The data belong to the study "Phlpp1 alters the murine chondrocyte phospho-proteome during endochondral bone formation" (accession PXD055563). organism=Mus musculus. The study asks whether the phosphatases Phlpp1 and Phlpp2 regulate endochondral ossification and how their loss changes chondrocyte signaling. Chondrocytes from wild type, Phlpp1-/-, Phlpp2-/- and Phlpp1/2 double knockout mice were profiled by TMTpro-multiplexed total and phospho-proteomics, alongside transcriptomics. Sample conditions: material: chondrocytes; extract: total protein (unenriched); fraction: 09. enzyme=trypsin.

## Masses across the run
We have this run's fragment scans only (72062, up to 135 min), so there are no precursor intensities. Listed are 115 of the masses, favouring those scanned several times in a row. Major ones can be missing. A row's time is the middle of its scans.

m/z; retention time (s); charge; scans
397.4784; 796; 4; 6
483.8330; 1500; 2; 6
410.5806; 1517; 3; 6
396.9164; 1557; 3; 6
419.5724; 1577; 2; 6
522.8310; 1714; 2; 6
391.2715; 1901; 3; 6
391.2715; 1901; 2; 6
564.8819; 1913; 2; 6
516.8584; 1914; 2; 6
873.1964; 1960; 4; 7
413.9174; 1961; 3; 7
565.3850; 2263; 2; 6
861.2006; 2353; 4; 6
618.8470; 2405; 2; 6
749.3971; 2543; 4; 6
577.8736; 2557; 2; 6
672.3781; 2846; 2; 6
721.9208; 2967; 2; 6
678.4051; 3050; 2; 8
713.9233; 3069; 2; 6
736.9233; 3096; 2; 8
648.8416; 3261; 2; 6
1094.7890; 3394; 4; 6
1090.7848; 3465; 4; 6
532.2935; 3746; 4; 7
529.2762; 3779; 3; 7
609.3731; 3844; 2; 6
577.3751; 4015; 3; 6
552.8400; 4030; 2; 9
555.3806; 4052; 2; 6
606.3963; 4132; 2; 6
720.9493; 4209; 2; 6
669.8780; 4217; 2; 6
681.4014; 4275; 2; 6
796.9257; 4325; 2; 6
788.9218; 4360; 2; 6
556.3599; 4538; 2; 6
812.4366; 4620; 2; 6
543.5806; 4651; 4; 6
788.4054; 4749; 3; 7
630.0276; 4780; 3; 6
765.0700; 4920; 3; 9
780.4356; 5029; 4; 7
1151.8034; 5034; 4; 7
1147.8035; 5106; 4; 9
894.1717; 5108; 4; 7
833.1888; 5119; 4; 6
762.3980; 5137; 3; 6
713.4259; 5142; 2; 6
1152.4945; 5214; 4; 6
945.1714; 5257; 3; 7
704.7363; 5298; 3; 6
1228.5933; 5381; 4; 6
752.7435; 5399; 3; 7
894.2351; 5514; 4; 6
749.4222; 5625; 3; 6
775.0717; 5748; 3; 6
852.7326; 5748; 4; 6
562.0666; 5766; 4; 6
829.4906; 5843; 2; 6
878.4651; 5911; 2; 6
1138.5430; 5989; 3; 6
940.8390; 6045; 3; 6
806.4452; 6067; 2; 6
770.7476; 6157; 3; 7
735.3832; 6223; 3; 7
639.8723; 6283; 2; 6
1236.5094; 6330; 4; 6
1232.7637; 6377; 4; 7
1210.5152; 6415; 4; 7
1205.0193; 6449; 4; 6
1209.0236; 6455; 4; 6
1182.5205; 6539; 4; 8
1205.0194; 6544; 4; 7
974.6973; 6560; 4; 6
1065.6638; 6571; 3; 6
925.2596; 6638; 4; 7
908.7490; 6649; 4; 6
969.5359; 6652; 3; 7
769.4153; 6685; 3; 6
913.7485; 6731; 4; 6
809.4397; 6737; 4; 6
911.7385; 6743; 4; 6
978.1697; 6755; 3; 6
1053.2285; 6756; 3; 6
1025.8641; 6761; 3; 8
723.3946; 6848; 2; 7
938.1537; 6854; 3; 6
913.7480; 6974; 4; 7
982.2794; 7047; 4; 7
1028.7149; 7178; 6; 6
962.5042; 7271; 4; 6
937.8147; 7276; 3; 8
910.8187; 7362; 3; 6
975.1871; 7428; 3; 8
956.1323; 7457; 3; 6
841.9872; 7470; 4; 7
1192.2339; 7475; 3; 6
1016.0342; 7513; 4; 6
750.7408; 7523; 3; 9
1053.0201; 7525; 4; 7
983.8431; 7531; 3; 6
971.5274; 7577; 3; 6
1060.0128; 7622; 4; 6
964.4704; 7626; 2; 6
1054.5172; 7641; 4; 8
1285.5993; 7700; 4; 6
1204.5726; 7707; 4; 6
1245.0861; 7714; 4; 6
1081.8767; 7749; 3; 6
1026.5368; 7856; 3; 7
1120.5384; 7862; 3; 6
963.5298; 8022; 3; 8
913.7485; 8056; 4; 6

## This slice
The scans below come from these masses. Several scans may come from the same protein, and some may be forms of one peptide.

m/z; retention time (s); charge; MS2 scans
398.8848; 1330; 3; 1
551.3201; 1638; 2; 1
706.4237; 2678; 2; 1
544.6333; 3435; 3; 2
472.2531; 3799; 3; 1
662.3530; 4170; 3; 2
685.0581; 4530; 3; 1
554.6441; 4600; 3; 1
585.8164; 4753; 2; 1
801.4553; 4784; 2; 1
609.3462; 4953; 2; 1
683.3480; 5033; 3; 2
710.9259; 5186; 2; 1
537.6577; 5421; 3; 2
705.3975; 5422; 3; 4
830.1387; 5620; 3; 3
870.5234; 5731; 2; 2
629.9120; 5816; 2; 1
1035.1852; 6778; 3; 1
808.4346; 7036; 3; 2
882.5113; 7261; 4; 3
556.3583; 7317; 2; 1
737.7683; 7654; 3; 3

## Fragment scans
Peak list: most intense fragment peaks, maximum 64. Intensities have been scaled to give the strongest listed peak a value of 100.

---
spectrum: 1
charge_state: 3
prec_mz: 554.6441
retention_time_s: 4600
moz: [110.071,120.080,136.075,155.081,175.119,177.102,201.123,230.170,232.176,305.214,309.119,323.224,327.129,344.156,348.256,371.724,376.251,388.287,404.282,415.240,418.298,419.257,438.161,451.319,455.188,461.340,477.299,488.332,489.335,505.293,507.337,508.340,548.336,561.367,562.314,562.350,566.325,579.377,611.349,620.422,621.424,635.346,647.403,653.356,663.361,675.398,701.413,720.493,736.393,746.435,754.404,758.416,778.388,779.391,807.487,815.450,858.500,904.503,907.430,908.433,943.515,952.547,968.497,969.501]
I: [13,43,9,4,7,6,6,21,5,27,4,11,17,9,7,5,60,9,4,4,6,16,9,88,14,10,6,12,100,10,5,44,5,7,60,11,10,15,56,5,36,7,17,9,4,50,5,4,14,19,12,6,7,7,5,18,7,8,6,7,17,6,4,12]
Call: (+304.21)-AEGLATGFC(+57.02)K(+304.21) (99%)
Protein: Elongator complex protein 6 (Elp6, Q8BK75)
Fragment ions: 120.080 immonium F, 305.214 intact tag, 348.256 a1, 376.251 b1, 451.319 y1, 477.299 a2, 505.293 b2, 562.314 b3, 611.349 y2, 647.403 a4, 675.398 b4, 746.435 b5, 758.416 y3, 904.503 b7
Apparently also in the isolation window: (+304.21)-NFSTVDIQK(+304.21), charge 3, m/z 553.99; its peaks: 566.325 b2, 579.377 y2, 653.356 b3, 754.404 b4, 807.487 y4, 968.497 b6

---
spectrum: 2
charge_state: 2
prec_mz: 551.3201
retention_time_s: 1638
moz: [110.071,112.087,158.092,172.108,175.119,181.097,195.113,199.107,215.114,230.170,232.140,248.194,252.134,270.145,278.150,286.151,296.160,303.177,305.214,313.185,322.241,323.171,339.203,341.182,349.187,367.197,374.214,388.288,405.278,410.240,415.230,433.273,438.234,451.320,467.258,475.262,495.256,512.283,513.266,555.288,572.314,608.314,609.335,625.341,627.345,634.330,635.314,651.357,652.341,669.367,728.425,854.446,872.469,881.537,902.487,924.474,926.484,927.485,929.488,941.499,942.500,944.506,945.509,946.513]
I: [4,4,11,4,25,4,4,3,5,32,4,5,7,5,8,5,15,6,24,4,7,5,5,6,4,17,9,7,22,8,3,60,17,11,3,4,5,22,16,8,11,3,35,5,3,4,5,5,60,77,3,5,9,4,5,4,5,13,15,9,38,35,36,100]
Call: (+304.21)-QPPTAAGR (99%)
Protein: Cytoplasmic dynein 1 light intermediate chain 1 (Dync1li1, Q8R1Q8)
Fragment ions: 112.087 immonium R-NH3, 158.092 y1-NH3, 175.119 y1, 215.114 y2-NH3, 232.140 y2, 252.134 internal PTA-H2O, 270.145 internal PTA, 278.150 y6-NH3 2+, 286.151 y3-NH3, 296.160 internal PPT, 303.177 y3, 305.214 intact tag, 341.182 internal PTAA, 367.197 internal PPTA, 374.214 y4, 405.278 a1, 433.273 b1, 438.234 internal PPTAA, 475.262 y5, 495.256 internal PPTAAG, 555.288 y6-NH3, 572.314 y6, 651.357 y7-H2O, 652.341 y7-NH3, 669.367 y7, 728.425 b4

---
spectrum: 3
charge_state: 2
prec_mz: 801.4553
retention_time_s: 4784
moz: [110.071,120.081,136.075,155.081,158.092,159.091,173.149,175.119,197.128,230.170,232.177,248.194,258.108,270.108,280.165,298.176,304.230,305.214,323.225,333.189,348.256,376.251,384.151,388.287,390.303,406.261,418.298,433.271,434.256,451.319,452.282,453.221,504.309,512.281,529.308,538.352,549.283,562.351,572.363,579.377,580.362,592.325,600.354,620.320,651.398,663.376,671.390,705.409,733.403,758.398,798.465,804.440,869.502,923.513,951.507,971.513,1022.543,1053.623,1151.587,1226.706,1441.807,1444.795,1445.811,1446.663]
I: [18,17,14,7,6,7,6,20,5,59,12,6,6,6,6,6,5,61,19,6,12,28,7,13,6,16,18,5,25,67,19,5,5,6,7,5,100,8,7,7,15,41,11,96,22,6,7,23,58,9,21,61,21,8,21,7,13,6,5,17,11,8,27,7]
Call: (+304.21)-EDAIAFAEK(+304.21) (99%)
Protein: NADH dehydrogenase [ubiquinone] iron-sulfur protein 4, mitochondrial (Ndufs4, Q9CXZ1)
Fragment ions: 120.081 immonium F, 305.214 intact tag, 406.261 a1, 434.256 b1, 451.319 y1, 549.283 b2, 562.351 y2-H2O, 580.362 y2, 592.325 a3, 620.320 b3, 651.398 y3, 705.409 a4, 733.403 b4, 798.465 y4, 804.440 b5, 869.502 y5, 923.513 a6, 951.507 b6, 1022.543 b7, 1053.623 y7, 1151.587 b8

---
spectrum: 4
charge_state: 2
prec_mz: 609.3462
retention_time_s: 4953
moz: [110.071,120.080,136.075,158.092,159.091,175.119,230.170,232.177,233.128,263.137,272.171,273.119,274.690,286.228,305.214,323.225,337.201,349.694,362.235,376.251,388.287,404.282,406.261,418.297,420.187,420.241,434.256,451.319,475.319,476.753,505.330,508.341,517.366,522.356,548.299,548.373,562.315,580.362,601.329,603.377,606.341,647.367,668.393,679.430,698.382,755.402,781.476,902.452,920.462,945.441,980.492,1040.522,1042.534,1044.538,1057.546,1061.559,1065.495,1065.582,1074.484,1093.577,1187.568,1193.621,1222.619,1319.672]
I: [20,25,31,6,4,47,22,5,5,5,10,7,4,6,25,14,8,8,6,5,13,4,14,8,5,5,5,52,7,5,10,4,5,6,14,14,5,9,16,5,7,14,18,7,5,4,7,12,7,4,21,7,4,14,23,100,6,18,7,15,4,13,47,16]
Call: (+304.21)-TVYLFDR (95%)
Protein: Structural maintenance of chromosomes flexible hinge domain-containing protein 1 (Smchd1, Q6P5D8)
Fragment ions: 120.080 immonium F, 136.075 immonium Y, 158.092 y1-NH3, 175.119 y1, 273.119 y2-NH3, 305.214 intact tag, 406.261 b1, 420.187 y3-NH3, 505.330 b2, 668.393 b3, 781.476 b4

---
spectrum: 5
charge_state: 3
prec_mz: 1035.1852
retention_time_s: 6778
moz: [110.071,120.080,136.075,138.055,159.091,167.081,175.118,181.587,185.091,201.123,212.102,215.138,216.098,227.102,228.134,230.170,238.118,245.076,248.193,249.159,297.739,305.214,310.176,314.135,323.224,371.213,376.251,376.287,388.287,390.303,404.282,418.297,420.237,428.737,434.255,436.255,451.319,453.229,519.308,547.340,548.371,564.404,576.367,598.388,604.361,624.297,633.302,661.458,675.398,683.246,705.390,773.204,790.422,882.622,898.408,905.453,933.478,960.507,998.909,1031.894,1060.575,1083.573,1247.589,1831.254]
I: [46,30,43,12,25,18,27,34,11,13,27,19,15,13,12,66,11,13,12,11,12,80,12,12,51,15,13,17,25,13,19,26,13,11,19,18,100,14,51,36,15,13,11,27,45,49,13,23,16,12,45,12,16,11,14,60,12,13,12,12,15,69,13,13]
Call: (+304.21)-EIQDDMQTLYINTASDSFEFK(+304.21) (90%)
Protein: Structural maintenance of chromosomes flexible hinge domain-containing protein 1 (Smchd1, Q6P5D8)
Fragment ions: 120.080 immonium F, 136.075 immonium Y, 305.214 intact tag, 434.255 b1, 451.319 y1, 547.340 b2, 598.388 y2, 675.398 b3, 790.422 b4, 905.453 b5, 1247.589 b8-H2O

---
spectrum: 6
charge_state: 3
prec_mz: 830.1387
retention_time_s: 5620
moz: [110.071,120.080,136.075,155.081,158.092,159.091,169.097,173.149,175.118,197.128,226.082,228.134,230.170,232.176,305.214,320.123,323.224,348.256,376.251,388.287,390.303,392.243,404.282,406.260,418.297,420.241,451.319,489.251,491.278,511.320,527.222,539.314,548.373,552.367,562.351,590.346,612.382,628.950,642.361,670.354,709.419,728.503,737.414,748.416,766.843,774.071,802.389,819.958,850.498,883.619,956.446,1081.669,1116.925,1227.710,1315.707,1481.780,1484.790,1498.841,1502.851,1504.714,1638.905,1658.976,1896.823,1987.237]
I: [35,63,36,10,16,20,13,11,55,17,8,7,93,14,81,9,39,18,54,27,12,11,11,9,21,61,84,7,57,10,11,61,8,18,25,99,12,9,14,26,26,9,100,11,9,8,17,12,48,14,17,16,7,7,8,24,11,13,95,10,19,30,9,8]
Call: (+304.21)-DAVFIPAGWDNDK(+304.21)K(+304.21) (99%)
Protein: Cytoplasmic dynein 1 light intermediate chain 1 (Dync1li1, Q8R1Q8)
Fragment ions: 120.080 immonium F, 159.091 immonium W, 305.214 intact tag, 392.243 a1, 420.241 b1, 451.319 y1, 491.278 b2, 527.222 internal PAGWD, 562.351 a3, 590.346 b3, 709.419 a4, 737.414 b4, 819.958 y9 2+, 850.498 b5, 883.619 y2, 1227.710 y5, 1638.905 y9

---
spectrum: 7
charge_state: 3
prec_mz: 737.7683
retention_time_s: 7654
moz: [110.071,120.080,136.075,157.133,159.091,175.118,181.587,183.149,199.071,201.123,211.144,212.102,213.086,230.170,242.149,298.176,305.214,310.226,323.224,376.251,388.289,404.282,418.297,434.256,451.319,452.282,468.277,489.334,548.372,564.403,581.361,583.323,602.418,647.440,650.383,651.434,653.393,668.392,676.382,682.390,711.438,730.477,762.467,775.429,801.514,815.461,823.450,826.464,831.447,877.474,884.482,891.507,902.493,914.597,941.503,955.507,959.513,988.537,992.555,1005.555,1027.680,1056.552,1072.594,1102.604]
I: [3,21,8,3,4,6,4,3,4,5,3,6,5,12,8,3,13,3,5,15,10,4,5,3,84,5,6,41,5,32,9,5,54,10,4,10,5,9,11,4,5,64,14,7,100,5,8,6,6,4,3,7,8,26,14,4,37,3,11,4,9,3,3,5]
Call: (+304.21)-ALLQAILQTEDM(+15.99)LK(+304.21) (99%)
Protein: Desmoplakin (Dsp, E9Q557)
Fragment ions: 242.149 internal LQ, 305.214 intact tag, 376.251 b1, 451.319 y1, 489.334 b2, 564.403 y2, 602.418 b3, 647.440 y3-CH4SO, 711.438 y3, 730.477 b4, 762.467 y4-CH4SO, 801.514 b5, 826.464 y4, 891.507 y5-CH4SO, 914.597 b6, 955.507 y5, 992.555 y6-CH4SO, 1027.680 b7, 1056.552 y6
Apparently also in the isolation window: (+304.21)-YISFSGIESALSSLK(+304.21), charge 3, m/z 737.42; its peaks: 581.361 b2, 651.434 y3, 668.392 b3, 815.461 b4, 902.493 b5, 959.513 b6, 1072.594 b7

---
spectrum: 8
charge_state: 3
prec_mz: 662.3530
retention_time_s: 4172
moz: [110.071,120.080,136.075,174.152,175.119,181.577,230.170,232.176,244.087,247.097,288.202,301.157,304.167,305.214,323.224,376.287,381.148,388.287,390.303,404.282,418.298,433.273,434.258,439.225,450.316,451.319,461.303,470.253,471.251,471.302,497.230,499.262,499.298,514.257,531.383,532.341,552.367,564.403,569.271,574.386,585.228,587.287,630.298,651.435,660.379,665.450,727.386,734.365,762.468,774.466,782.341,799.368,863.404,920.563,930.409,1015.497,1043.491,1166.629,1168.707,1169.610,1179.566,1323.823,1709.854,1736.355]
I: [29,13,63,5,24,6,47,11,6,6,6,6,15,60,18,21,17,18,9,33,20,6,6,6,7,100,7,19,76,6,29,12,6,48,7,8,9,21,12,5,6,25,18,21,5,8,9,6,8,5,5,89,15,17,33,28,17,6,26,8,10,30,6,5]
Call: RNVEGQDMLYQSLK(+304.21) (99%)
Protein: AP-1 complex subunit beta-1 (Ap1b1, O35643) (or a close relative)
Fragment ions: 136.075 immonium Y, 305.214 intact tag, 451.319 y1, 499.262 b4, 564.403 y2, 651.435 y3, 762.468 y4-NH3, 782.341 b7-NH3, 799.368 b7, 930.409 b8, 1015.497 a9, 1043.491 b9

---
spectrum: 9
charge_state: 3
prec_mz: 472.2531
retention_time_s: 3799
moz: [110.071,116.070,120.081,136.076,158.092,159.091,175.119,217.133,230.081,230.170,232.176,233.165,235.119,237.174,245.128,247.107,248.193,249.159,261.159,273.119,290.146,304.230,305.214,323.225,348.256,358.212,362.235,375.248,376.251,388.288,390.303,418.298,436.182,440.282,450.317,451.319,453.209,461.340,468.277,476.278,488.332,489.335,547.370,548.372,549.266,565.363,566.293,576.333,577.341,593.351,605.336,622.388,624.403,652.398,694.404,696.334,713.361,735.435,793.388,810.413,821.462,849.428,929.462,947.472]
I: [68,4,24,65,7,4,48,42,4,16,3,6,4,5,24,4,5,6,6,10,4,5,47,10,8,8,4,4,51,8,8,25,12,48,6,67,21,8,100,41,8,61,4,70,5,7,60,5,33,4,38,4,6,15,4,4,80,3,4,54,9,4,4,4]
Call: (+304.21)-YHPFLYDR (99%)
Protein: Structural maintenance of chromosomes flexible hinge domain-containing protein 1 (Smchd1, Q6P5D8)
Fragment ions: 110.071 immonium H, 120.081 immonium F, 136.076 immonium Y, 158.092 y1-NH3, 175.119 y1, 217.133 internal PF-CO, 233.165 internal FL-CO, 235.119 internal HP, 245.128 internal PF, 261.159 internal FL, 273.119 y2-NH3, 290.146 y2, 305.214 intact tag, 358.212 internal PFL, 436.182 y3-NH3, 440.282 a1, 453.209 y3, 468.277 b1, 549.266 y4-NH3, 566.293 y4, 577.341 a2, 605.336 b2, 696.334 y5-NH3, 713.361 y5, 793.388 y6-NH3, 810.413 y6, 929.462 y7-H2O, 947.472 y7

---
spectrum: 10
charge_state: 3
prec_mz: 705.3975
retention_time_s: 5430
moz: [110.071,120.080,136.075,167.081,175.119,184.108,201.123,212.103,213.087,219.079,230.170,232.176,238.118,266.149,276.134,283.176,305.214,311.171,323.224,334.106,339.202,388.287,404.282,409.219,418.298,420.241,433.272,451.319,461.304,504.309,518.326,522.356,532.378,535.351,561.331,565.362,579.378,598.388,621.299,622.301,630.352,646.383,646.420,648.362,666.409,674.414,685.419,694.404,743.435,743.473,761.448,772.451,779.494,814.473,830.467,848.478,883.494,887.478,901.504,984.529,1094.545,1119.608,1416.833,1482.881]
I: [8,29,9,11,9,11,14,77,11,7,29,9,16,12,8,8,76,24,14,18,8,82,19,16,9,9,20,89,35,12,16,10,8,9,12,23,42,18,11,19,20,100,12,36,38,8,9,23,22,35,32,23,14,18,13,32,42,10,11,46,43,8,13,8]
Call: (+304.21)-QAGSISMDLQLTNK(+304.21) (99%)
Protein: AP-1 complex subunit beta-1 (Ap1b1, O35643)
Fragment ions: 305.214 intact tag, 334.106 internal SMD, 433.272 b1, 451.319 y1, 504.309 b2, 561.331 b3, 565.362 y2, 630.352 b4-H2O, 648.362 b4, 666.409 y3, 743.435 b5-H2O, 761.448 b5, 779.494 y4, 830.467 b6-H2O, 848.478 b6, 1094.545 b8

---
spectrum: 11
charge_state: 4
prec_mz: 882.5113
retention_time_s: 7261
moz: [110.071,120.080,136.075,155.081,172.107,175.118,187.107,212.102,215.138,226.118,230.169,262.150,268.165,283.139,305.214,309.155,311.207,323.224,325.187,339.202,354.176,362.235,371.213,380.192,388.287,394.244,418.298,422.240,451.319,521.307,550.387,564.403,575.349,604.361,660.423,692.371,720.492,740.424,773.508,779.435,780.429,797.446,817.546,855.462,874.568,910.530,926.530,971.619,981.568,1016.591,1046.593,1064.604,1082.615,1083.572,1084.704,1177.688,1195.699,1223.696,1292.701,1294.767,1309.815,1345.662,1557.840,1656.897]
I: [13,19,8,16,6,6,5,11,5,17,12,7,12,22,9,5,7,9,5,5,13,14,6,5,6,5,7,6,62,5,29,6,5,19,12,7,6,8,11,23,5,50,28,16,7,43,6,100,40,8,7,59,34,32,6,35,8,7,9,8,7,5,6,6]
Call: (+304.21)-GPPPSGIATLVSGIAGGGAPGQAPGALPGPGLVK(+304.21) (90%)
Protein: Dynactin subunit 1 (Dctn1, E9Q586)
Fragment ions: 155.081 internal PG, 187.107 internal VS, 212.102 internal GPG, 215.138 internal TL, 226.118 internal GAP, 268.165 internal LPG, 283.139 internal PGQ, 305.214 intact tag, 309.155 internal PGPG, 325.187 internal GPGL, 339.202 internal PGAL, 354.176 internal APGQ, 362.235 b1, 422.240 internal PGPGL, 451.319 y1, 521.307 internal PGPGLV, 550.387 y2, 720.492 y4, 740.424 b5, 779.435 b6-H2O, 797.446 b6, 817.546 y5, 874.568 y6, 910.530 b7, 971.619 y7, 981.568 b8, 1064.604 b9-H2O, 1082.615 b9, 1084.704 y8, 1177.688 b10-H2O, 1195.699 b10, 1294.767 b11, 1309.815 y11

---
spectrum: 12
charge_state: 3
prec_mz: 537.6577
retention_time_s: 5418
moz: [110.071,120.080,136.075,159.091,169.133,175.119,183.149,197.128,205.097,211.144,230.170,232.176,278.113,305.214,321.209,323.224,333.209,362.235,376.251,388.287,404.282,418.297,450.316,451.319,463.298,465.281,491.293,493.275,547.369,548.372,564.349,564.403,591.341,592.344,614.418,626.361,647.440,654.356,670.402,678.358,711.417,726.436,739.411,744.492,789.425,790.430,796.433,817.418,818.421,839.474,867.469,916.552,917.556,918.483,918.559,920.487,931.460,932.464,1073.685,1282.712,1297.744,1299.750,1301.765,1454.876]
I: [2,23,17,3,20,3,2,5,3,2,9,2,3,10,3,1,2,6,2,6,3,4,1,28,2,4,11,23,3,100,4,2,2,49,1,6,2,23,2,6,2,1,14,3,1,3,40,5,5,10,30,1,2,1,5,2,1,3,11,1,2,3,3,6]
Call: (+304.21)-GMVFGAPVPK(+304.21) (99%)
Protein: Structural maintenance of chromosomes flexible hinge domain-containing protein 1 (Smchd1, Q6P5D8)
Fragment ions: 120.080 immonium F, 169.133 internal PV-CO, 197.128 internal PV, 205.097 internal FG, 305.214 intact tag, 362.235 b1, 451.319 y1, 465.281 a2, 493.275 b2, 548.372 y2, 564.349 a3, 592.344 b3, 647.440 y3, 711.417 a4, 739.411 b4, 744.492 y4, 796.433 b5, 839.474 a6, 867.469 b6

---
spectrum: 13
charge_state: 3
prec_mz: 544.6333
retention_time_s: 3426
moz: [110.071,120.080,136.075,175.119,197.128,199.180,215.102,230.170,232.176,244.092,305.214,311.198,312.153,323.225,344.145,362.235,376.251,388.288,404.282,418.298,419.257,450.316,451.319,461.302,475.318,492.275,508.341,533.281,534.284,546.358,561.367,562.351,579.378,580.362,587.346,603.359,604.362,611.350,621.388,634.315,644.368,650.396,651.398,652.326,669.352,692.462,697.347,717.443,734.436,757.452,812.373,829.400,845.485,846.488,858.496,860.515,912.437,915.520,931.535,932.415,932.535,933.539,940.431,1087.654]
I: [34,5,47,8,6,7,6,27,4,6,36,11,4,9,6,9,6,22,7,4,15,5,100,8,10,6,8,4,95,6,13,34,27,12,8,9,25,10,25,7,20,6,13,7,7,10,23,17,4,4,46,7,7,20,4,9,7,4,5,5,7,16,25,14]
Call: (+304.21)-NDYDQLQK(+304.21) (99%)
Protein: Desmoplakin (Dsp, E9Q557)
Fragment ions: 136.075 immonium Y, 244.092 internal DQ, 305.214 intact tag, 419.257 b1, 451.319 y1, 534.284 b2, 561.367 y2-H2O, 562.351 y2-NH3, 579.378 y2, 669.352 a3, 692.462 y3, 697.347 b3, 812.373 b4, 912.437 a5, 940.431 b5
Apparently also in the isolation window: (+304.21)-VAEIEHAEK(+304.21), charge 3, m/z 545.32; its peaks: 475.318 b2, 580.362 y2, 604.362 b3, 651.398 y3, 717.443 b4, 846.488 b5

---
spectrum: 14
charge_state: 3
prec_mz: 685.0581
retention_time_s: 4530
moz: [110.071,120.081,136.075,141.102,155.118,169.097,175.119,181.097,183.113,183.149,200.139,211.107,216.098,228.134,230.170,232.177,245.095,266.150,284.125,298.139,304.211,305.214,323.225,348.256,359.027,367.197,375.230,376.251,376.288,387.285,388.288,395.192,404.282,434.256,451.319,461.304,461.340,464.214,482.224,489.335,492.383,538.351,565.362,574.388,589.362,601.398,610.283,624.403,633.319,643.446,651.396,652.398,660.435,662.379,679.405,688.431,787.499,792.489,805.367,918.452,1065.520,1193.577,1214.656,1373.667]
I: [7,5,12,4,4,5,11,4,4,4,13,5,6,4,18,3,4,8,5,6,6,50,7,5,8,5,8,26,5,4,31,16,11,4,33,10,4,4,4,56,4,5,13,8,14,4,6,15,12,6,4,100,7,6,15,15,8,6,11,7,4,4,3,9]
Call: (+304.21)-ALYPPAESQLNNK(+304.21) (99%)
Protein: Signal transducing adapter molecule 2 (Stam2, O88811)
Fragment ions: 136.075 immonium Y, 141.102 internal PA-CO, 169.097 internal PA, 200.139 internal LN-CO, 216.098 internal SQ, 228.134 internal LN, 266.150 internal PPA, 298.139 internal PAE, 305.214 intact tag, 348.256 a1, 376.251 b1, 395.192 internal PPAE, 451.319 y1, 461.340 a2, 482.224 internal PPAES, 489.335 b2, 565.362 y2, 610.283 internal PPAESQ, 624.403 a3, 652.398 b3, 662.379 y3-NH3, 679.405 y3, 792.489 y4

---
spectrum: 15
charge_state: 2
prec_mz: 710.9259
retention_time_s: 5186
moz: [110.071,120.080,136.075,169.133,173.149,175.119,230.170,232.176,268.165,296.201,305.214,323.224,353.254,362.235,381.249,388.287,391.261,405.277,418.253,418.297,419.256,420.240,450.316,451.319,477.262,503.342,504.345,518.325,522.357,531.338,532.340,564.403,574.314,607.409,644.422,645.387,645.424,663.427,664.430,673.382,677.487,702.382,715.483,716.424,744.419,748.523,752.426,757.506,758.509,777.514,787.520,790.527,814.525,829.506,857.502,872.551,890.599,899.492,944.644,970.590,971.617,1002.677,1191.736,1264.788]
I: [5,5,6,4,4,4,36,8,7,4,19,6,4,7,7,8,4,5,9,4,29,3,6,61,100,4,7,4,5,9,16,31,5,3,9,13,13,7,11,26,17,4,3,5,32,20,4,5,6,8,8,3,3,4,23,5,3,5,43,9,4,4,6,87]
Call: (+304.21)-NVSFFAK(+304.21) (90%)
Protein: Elongator complex protein 6 (Elp6, Q8BK75)
Fragment ions: 120.080 immonium F, 305.214 intact tag, 391.261 a1, 419.256 b1, 451.319 y1, 504.345 y2-H2O, 518.325 b2, 522.357 y2, 752.426 b4, 899.492 b5
Apparently also in the isolation window: (+304.21)-GDPVAILK(+304.21), charge 2, m/z 710.95; its peaks: 477.262 b2, 564.403 y2, 574.314 b3, 673.382 b4, 677.487 y3, 744.419 b5, 748.523 y4, 857.502 b6, 944.644 y6, 970.590 b7

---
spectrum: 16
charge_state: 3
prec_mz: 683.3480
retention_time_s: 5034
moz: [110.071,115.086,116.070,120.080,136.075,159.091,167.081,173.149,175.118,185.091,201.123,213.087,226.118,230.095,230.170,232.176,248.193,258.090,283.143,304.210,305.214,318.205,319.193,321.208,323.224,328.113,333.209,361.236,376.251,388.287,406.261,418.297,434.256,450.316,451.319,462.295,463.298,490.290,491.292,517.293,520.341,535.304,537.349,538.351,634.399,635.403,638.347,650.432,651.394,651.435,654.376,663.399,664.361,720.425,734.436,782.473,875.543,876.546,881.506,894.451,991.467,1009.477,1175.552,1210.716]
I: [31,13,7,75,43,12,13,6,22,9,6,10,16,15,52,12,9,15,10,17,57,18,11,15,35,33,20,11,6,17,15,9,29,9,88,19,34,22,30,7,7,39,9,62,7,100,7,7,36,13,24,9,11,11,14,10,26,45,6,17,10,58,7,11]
Call: (+304.21)-ETFPDDPC(+57.02)FPSK(+304.21) (99%)
Protein: Structural maintenance of chromosomes flexible hinge domain-containing protein 1 (Smchd1, Q6P5D8)
Fragment ions: 120.080 immonium F, 305.214 intact tag, 318.205 y3 2+, 328.113 internal PDD, 406.261 a1, 434.256 b1, 451.319 y1, 517.293 b2-H2O, 520.341 y2-H2O, 535.304 b2, 538.351 y2, 635.403 y3, 654.376 a3, 664.361 b3-H2O, 782.473 y4, 894.451 b5, 991.467 b6-H2O, 1009.477 b6

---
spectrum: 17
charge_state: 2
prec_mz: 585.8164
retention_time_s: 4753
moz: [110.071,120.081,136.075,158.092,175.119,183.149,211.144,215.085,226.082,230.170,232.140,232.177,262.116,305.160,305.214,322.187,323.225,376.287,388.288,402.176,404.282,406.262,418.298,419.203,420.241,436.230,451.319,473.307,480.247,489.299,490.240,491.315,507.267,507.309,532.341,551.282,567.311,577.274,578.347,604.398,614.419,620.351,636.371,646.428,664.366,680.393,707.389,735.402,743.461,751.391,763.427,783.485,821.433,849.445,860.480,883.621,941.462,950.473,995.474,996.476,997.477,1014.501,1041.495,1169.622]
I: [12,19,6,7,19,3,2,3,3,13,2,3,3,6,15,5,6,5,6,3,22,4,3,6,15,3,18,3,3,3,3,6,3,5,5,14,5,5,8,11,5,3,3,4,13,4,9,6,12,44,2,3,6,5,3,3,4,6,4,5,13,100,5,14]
Call: (+304.21)-DMLANFR (99%)
Protein: Desmoplakin (Dsp, E9Q557)
Fragment ions: 120.081 immonium F, 158.092 y1-NH3, 175.119 y1, 305.160 y2-NH3, 305.214 intact tag, 322.187 y2, 419.203 y3-NH3, 420.241 b1, 436.230 y3, 490.240 y4-NH3, 507.267 y4, 551.282 b2, 620.351 y5, 636.371 a3, 664.366 b3, 735.402 b4, 751.391 y6, 849.445 b5

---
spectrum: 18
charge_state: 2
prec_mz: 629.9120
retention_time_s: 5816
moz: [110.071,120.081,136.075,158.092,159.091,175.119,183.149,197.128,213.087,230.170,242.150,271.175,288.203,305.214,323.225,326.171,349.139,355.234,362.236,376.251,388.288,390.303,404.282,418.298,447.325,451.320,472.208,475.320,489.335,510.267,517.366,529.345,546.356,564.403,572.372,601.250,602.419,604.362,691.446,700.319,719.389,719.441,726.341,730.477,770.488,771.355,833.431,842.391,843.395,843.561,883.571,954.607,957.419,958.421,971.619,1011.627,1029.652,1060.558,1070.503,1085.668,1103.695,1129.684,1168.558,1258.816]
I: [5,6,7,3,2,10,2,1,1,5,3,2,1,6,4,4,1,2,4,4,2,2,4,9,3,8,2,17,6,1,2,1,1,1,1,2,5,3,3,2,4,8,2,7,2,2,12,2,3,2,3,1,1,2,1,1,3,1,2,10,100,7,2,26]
Call: (+304.21)-LALLQQLR (75%); (+304.21)-LALQLQLR (15%)
The order of two neighbouring residues is in doubt.
Protein: Rho GTPase-activating protein 11A (Arhgap11a, Q80Y19), if the peptide is right
Fragment ions (top candidate): 158.092 y1-NH3, 175.119 y1, 271.175 y2-NH3, 288.203 y2, 305.214 intact tag, 390.303 a1, 418.298 b1, 489.335 b2, 602.419 b3, 770.488 y6, 843.561 b5, 971.619 b6, 1258.816 precursor

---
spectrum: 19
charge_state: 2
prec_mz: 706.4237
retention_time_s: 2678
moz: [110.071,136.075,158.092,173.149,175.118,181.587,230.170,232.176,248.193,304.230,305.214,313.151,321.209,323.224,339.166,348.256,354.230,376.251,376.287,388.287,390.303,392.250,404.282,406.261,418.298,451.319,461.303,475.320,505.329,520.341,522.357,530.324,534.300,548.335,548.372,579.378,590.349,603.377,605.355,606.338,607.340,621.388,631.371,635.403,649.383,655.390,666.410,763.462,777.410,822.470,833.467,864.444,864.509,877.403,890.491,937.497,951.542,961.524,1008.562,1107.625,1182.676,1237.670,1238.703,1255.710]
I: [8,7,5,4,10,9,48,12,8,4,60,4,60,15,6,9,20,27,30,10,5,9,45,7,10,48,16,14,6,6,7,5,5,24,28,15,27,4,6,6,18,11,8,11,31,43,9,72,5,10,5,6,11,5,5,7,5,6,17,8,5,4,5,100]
Call: (+304.21)-VGSTPSGAK(+304.21) (99%)
Protein: Signal transducing adapter molecule 2 (Stam2, O88811)
Fragment ions: 305.214 intact tag, 313.151 internal PSGA, 376.287 a1, 404.282 b1, 451.319 y1, 461.303 b2, 505.329 y2-NH3, 520.341 a3, 522.357 y2, 530.324 b3-H2O, 548.335 b3, 579.378 y3, 621.388 a4, 631.371 b4-H2O, 649.383 b4, 666.410 y4, 763.462 y5, 833.467 b6, 864.509 y6, 890.491 b7, 951.542 y7, 961.524 b8, 1008.562 y8

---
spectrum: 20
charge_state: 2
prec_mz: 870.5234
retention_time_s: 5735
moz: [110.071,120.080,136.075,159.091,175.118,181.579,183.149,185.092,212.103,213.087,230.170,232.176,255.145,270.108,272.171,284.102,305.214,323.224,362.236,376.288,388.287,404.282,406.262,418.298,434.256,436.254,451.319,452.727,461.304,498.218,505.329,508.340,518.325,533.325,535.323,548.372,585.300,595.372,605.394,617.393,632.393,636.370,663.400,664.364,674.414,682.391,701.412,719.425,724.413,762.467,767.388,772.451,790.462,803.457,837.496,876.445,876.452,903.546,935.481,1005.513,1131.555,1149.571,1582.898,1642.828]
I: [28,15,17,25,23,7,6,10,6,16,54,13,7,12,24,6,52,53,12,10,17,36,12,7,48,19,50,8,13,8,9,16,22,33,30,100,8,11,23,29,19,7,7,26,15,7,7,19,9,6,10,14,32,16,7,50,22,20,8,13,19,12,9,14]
Call: (+304.21)-EVVSAIIESGK(+304.21) (99%)
Protein: LanC-like protein 2 (Lancl2, Q9JJK2)
Fragment ions: 305.214 intact tag, 406.262 a1, 434.256 b1, 451.319 y1, 505.329 a2, 508.340 y2, 533.325 b2, 595.372 y3, 632.393 b3, 701.412 b4-H2O, 719.425 b4, 724.413 y4, 762.467 a5, 772.451 b5-H2O, 790.462 b5, 837.496 y5, 903.546 b6

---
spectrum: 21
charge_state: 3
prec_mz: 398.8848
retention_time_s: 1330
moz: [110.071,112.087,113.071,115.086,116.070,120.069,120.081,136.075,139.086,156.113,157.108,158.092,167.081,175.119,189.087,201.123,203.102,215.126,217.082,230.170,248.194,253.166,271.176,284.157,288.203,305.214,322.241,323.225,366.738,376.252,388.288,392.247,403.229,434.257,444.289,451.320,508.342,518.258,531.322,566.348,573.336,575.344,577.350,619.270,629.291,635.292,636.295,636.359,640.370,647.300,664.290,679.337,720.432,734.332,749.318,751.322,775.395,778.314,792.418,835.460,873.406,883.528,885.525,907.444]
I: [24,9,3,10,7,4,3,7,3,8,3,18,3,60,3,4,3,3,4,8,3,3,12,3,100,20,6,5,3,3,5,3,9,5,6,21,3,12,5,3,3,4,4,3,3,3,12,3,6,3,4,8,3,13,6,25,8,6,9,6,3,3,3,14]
Call: (+304.21)-RSEDDLR (99%)
Protein: Desmoplakin (Dsp, E9Q557)
Fragment ions: 112.087 immonium R-NH3, 157.108 y1-H2O, 158.092 y1-NH3, 175.119 y1, 189.087 internal SE-CO, 217.082 internal SE, 271.176 y2-NH3, 288.203 y2, 305.214 intact tag, 403.229 y3, 518.258 y4, 531.322 b2-NH3, 629.291 y5-H2O, 647.300 y5, 734.332 y6, 775.395 b4-NH3, 792.418 b4, 907.444 b5

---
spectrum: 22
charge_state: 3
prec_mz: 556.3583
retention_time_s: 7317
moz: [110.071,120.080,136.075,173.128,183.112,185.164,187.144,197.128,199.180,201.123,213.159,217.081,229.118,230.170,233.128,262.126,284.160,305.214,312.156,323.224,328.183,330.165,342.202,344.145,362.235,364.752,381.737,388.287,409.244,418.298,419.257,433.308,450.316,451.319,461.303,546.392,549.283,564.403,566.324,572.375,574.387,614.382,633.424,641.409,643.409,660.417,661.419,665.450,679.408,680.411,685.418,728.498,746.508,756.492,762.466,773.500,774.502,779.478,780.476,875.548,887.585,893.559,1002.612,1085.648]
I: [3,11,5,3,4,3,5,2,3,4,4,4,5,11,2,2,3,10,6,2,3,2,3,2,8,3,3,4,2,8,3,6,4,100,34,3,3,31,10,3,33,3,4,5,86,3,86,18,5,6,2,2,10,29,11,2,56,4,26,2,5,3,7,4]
Call: (+304.21)-GVLSLIDTLK(+304.21) (99%)
Protein: Amyloid beta precursor protein binding family B member 2 (Apbb2, Q9DBR4)
Fragment ions: 173.128 internal LS-CO, 183.112 internal LS-H2O, 185.164 internal VL-CO, 201.123 internal LS, 213.159 internal VL, 217.081 internal DT, 229.118 internal ID, 305.214 intact tag, 312.156 internal IDT-H2O, 330.165 internal IDT, 342.202 internal LID, 362.235 b1, 381.737 y4-H2O 2+, 433.308 a2, 451.319 y1, 461.303 b2, 546.392 a3, 564.403 y2, 574.387 b3, 633.424 a4, 643.409 b4-H2O, 661.419 b4, 665.450 y3, 746.508 a5, 756.492 b5-H2O, 762.466 y4-H2O, 774.502 b5, 780.476 y4, 875.548 y5-H2O, 887.585 b6, 893.559 y5, 1002.612 b7, 1085.648 b8-H2O

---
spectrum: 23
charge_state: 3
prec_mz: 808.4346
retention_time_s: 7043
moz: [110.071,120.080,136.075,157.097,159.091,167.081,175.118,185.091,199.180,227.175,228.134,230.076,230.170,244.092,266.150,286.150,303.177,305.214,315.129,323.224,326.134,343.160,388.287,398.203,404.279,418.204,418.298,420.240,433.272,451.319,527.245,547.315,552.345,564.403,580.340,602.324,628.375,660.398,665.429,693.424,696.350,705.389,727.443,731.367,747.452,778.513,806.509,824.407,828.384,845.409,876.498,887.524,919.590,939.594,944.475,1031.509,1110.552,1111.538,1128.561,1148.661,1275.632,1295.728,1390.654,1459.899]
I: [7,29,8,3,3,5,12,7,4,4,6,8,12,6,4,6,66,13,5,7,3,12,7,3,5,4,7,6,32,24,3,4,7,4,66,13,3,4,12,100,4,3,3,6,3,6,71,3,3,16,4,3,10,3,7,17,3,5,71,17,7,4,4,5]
Call: (+304.21)-QFLILNDFPSVNEAIDQR (99%)
Protein: Mediator of RNA polymerase II transcription subunit 22 (Med22, Q62276)
Fragment ions: 120.080 immonium F, 157.097 internal PS-CO, 167.081 internal PS-H2O, 175.118 y1, 185.091 internal PS, 199.180 internal LI-CO, 227.175 internal LI, 228.134 internal LN, 230.076 internal ND, 244.092 internal NE, 266.150 y4 2+, 286.150 y2-NH3, 303.177 y2, 305.214 intact tag, 315.129 internal NEA, 343.160 internal LND, 398.203 internal PSVN, 418.204 y3, 433.272 b1, 527.245 internal PSVNE, 552.345 a2, 580.340 b2, 602.324 y5, 665.429 a3, 693.424 b3, 731.367 y6, 778.513 a4, 806.509 b4, 828.384 y7-NH3, 845.409 y7, 919.590 b5, 944.475 y8, 1031.509 y9, 1110.552 y10-H2O, 1111.538 y10-NH3, 1128.561 y10, 1148.661 b7, 1275.632 y11, 1295.728 b8, 1390.654 y12

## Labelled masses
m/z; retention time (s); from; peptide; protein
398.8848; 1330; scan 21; (+304.21)-RSEDDLR; Dsp
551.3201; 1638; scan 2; (+304.21)-QPPTAAGR; Dync1li1
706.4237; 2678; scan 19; (+304.21)-VGSTPSGAK(+304.21); Stam2
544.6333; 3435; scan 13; (+304.21)-NDYDQLQK(+304.21); Dsp
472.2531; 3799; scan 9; (+304.21)-YHPFLYDR; Smchd1
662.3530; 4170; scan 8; RNVEGQDMLYQSLK(+304.21); Ap1b1 (or a close relative)
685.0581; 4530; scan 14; (+304.21)-ALYPPAESQLNNK(+304.21); Stam2
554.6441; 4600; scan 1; (+304.21)-AEGLATGFC(+57.02)K(+304.21); Elp6
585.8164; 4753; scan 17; (+304.21)-DMLANFR; Dsp
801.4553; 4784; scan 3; (+304.21)-EDAIAFAEK(+304.21); Ndufs4
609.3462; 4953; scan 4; (+304.21)-TVYLFDR; Smchd1
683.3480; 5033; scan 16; (+304.21)-ETFPDDPC(+57.02)FPSK(+304.21); Smchd1
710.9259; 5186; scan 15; (+304.21)-NVSFFAK(+304.21); Elp6
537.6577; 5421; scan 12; (+304.21)-GMVFGAPVPK(+304.21); Smchd1
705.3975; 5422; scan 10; (+304.21)-QAGSISMDLQLTNK(+304.21); Ap1b1
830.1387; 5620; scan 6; (+304.21)-DAVFIPAGWDNDK(+304.21)K(+304.21); Dync1li1
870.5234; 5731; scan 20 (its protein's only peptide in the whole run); (+304.21)-EVVSAIIESGK(+304.21); Lancl2 (rests on one peptide)
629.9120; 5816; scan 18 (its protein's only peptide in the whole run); (+304.21)-LALLQQLR (uncertain); Arhgap11a, if the peptide is right (rests on one peptide)
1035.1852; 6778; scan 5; (+304.21)-EIQDDMQTLYINTASDSFEFK(+304.21); Smchd1
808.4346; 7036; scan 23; (+304.21)-QFLILNDFPSVNEAIDQR; Med22
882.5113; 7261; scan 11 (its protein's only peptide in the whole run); (+304.21)-GPPPSGIATLVSGIAGGGAPGQAPGALPGPGLVK(+304.21); Dctn1 (rests on one peptide)
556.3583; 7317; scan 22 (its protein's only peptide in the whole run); (+304.21)-GVLSLIDTLK(+304.21); Apbb2 (rests on one peptide)
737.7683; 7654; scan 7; (+304.21)-ALLQAILQTEDM(+15.99)LK(+304.21); Dsp

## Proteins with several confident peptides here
- Scans 1 and 15: 2 peptides of Elongator complex protein 6 (Elp6, Q8BK75). These scans cover residues 210-219 and 253-259 of its 266 residues.
- Scans 2 and 6: 2 peptides of Cytoplasmic dynein 1 light intermediate chain 1 (Dync1li1, Q8R1Q8). These scans cover residues 319-332 and 386-393 of its 523 residues.
- Scans 4, 5, 9, 12 and 16: 5 peptides of Structural maintenance of chromosomes flexible hinge domain-containing protein 1 (Smchd1, Q6P5D8). These scans cover residues 27-33, 394-414, 429-448 and 1889-1898 of its 2007 residues.
- Scans 7, 13, 17 and 21: 4 peptides of Desmoplakin (Dsp, E9Q557). These scans cover residues 740-746, 784-797, 1149-1156 and 1640-1646 of its 2883 residues.
- Scans 8 and 10: 2 peptides of AP-1 complex subunit beta-1 (Ap1b1, O35643). These scans cover residues 738-751 and 885-898 of its 943 residues. 1 of the peptides could also come from a close relative.
- Scans 14 and 19: 2 peptides of Signal transducing adapter molecule 2 (Stam2, O88811). These scans cover residues 36-44 and 190-202 of its 523 residues.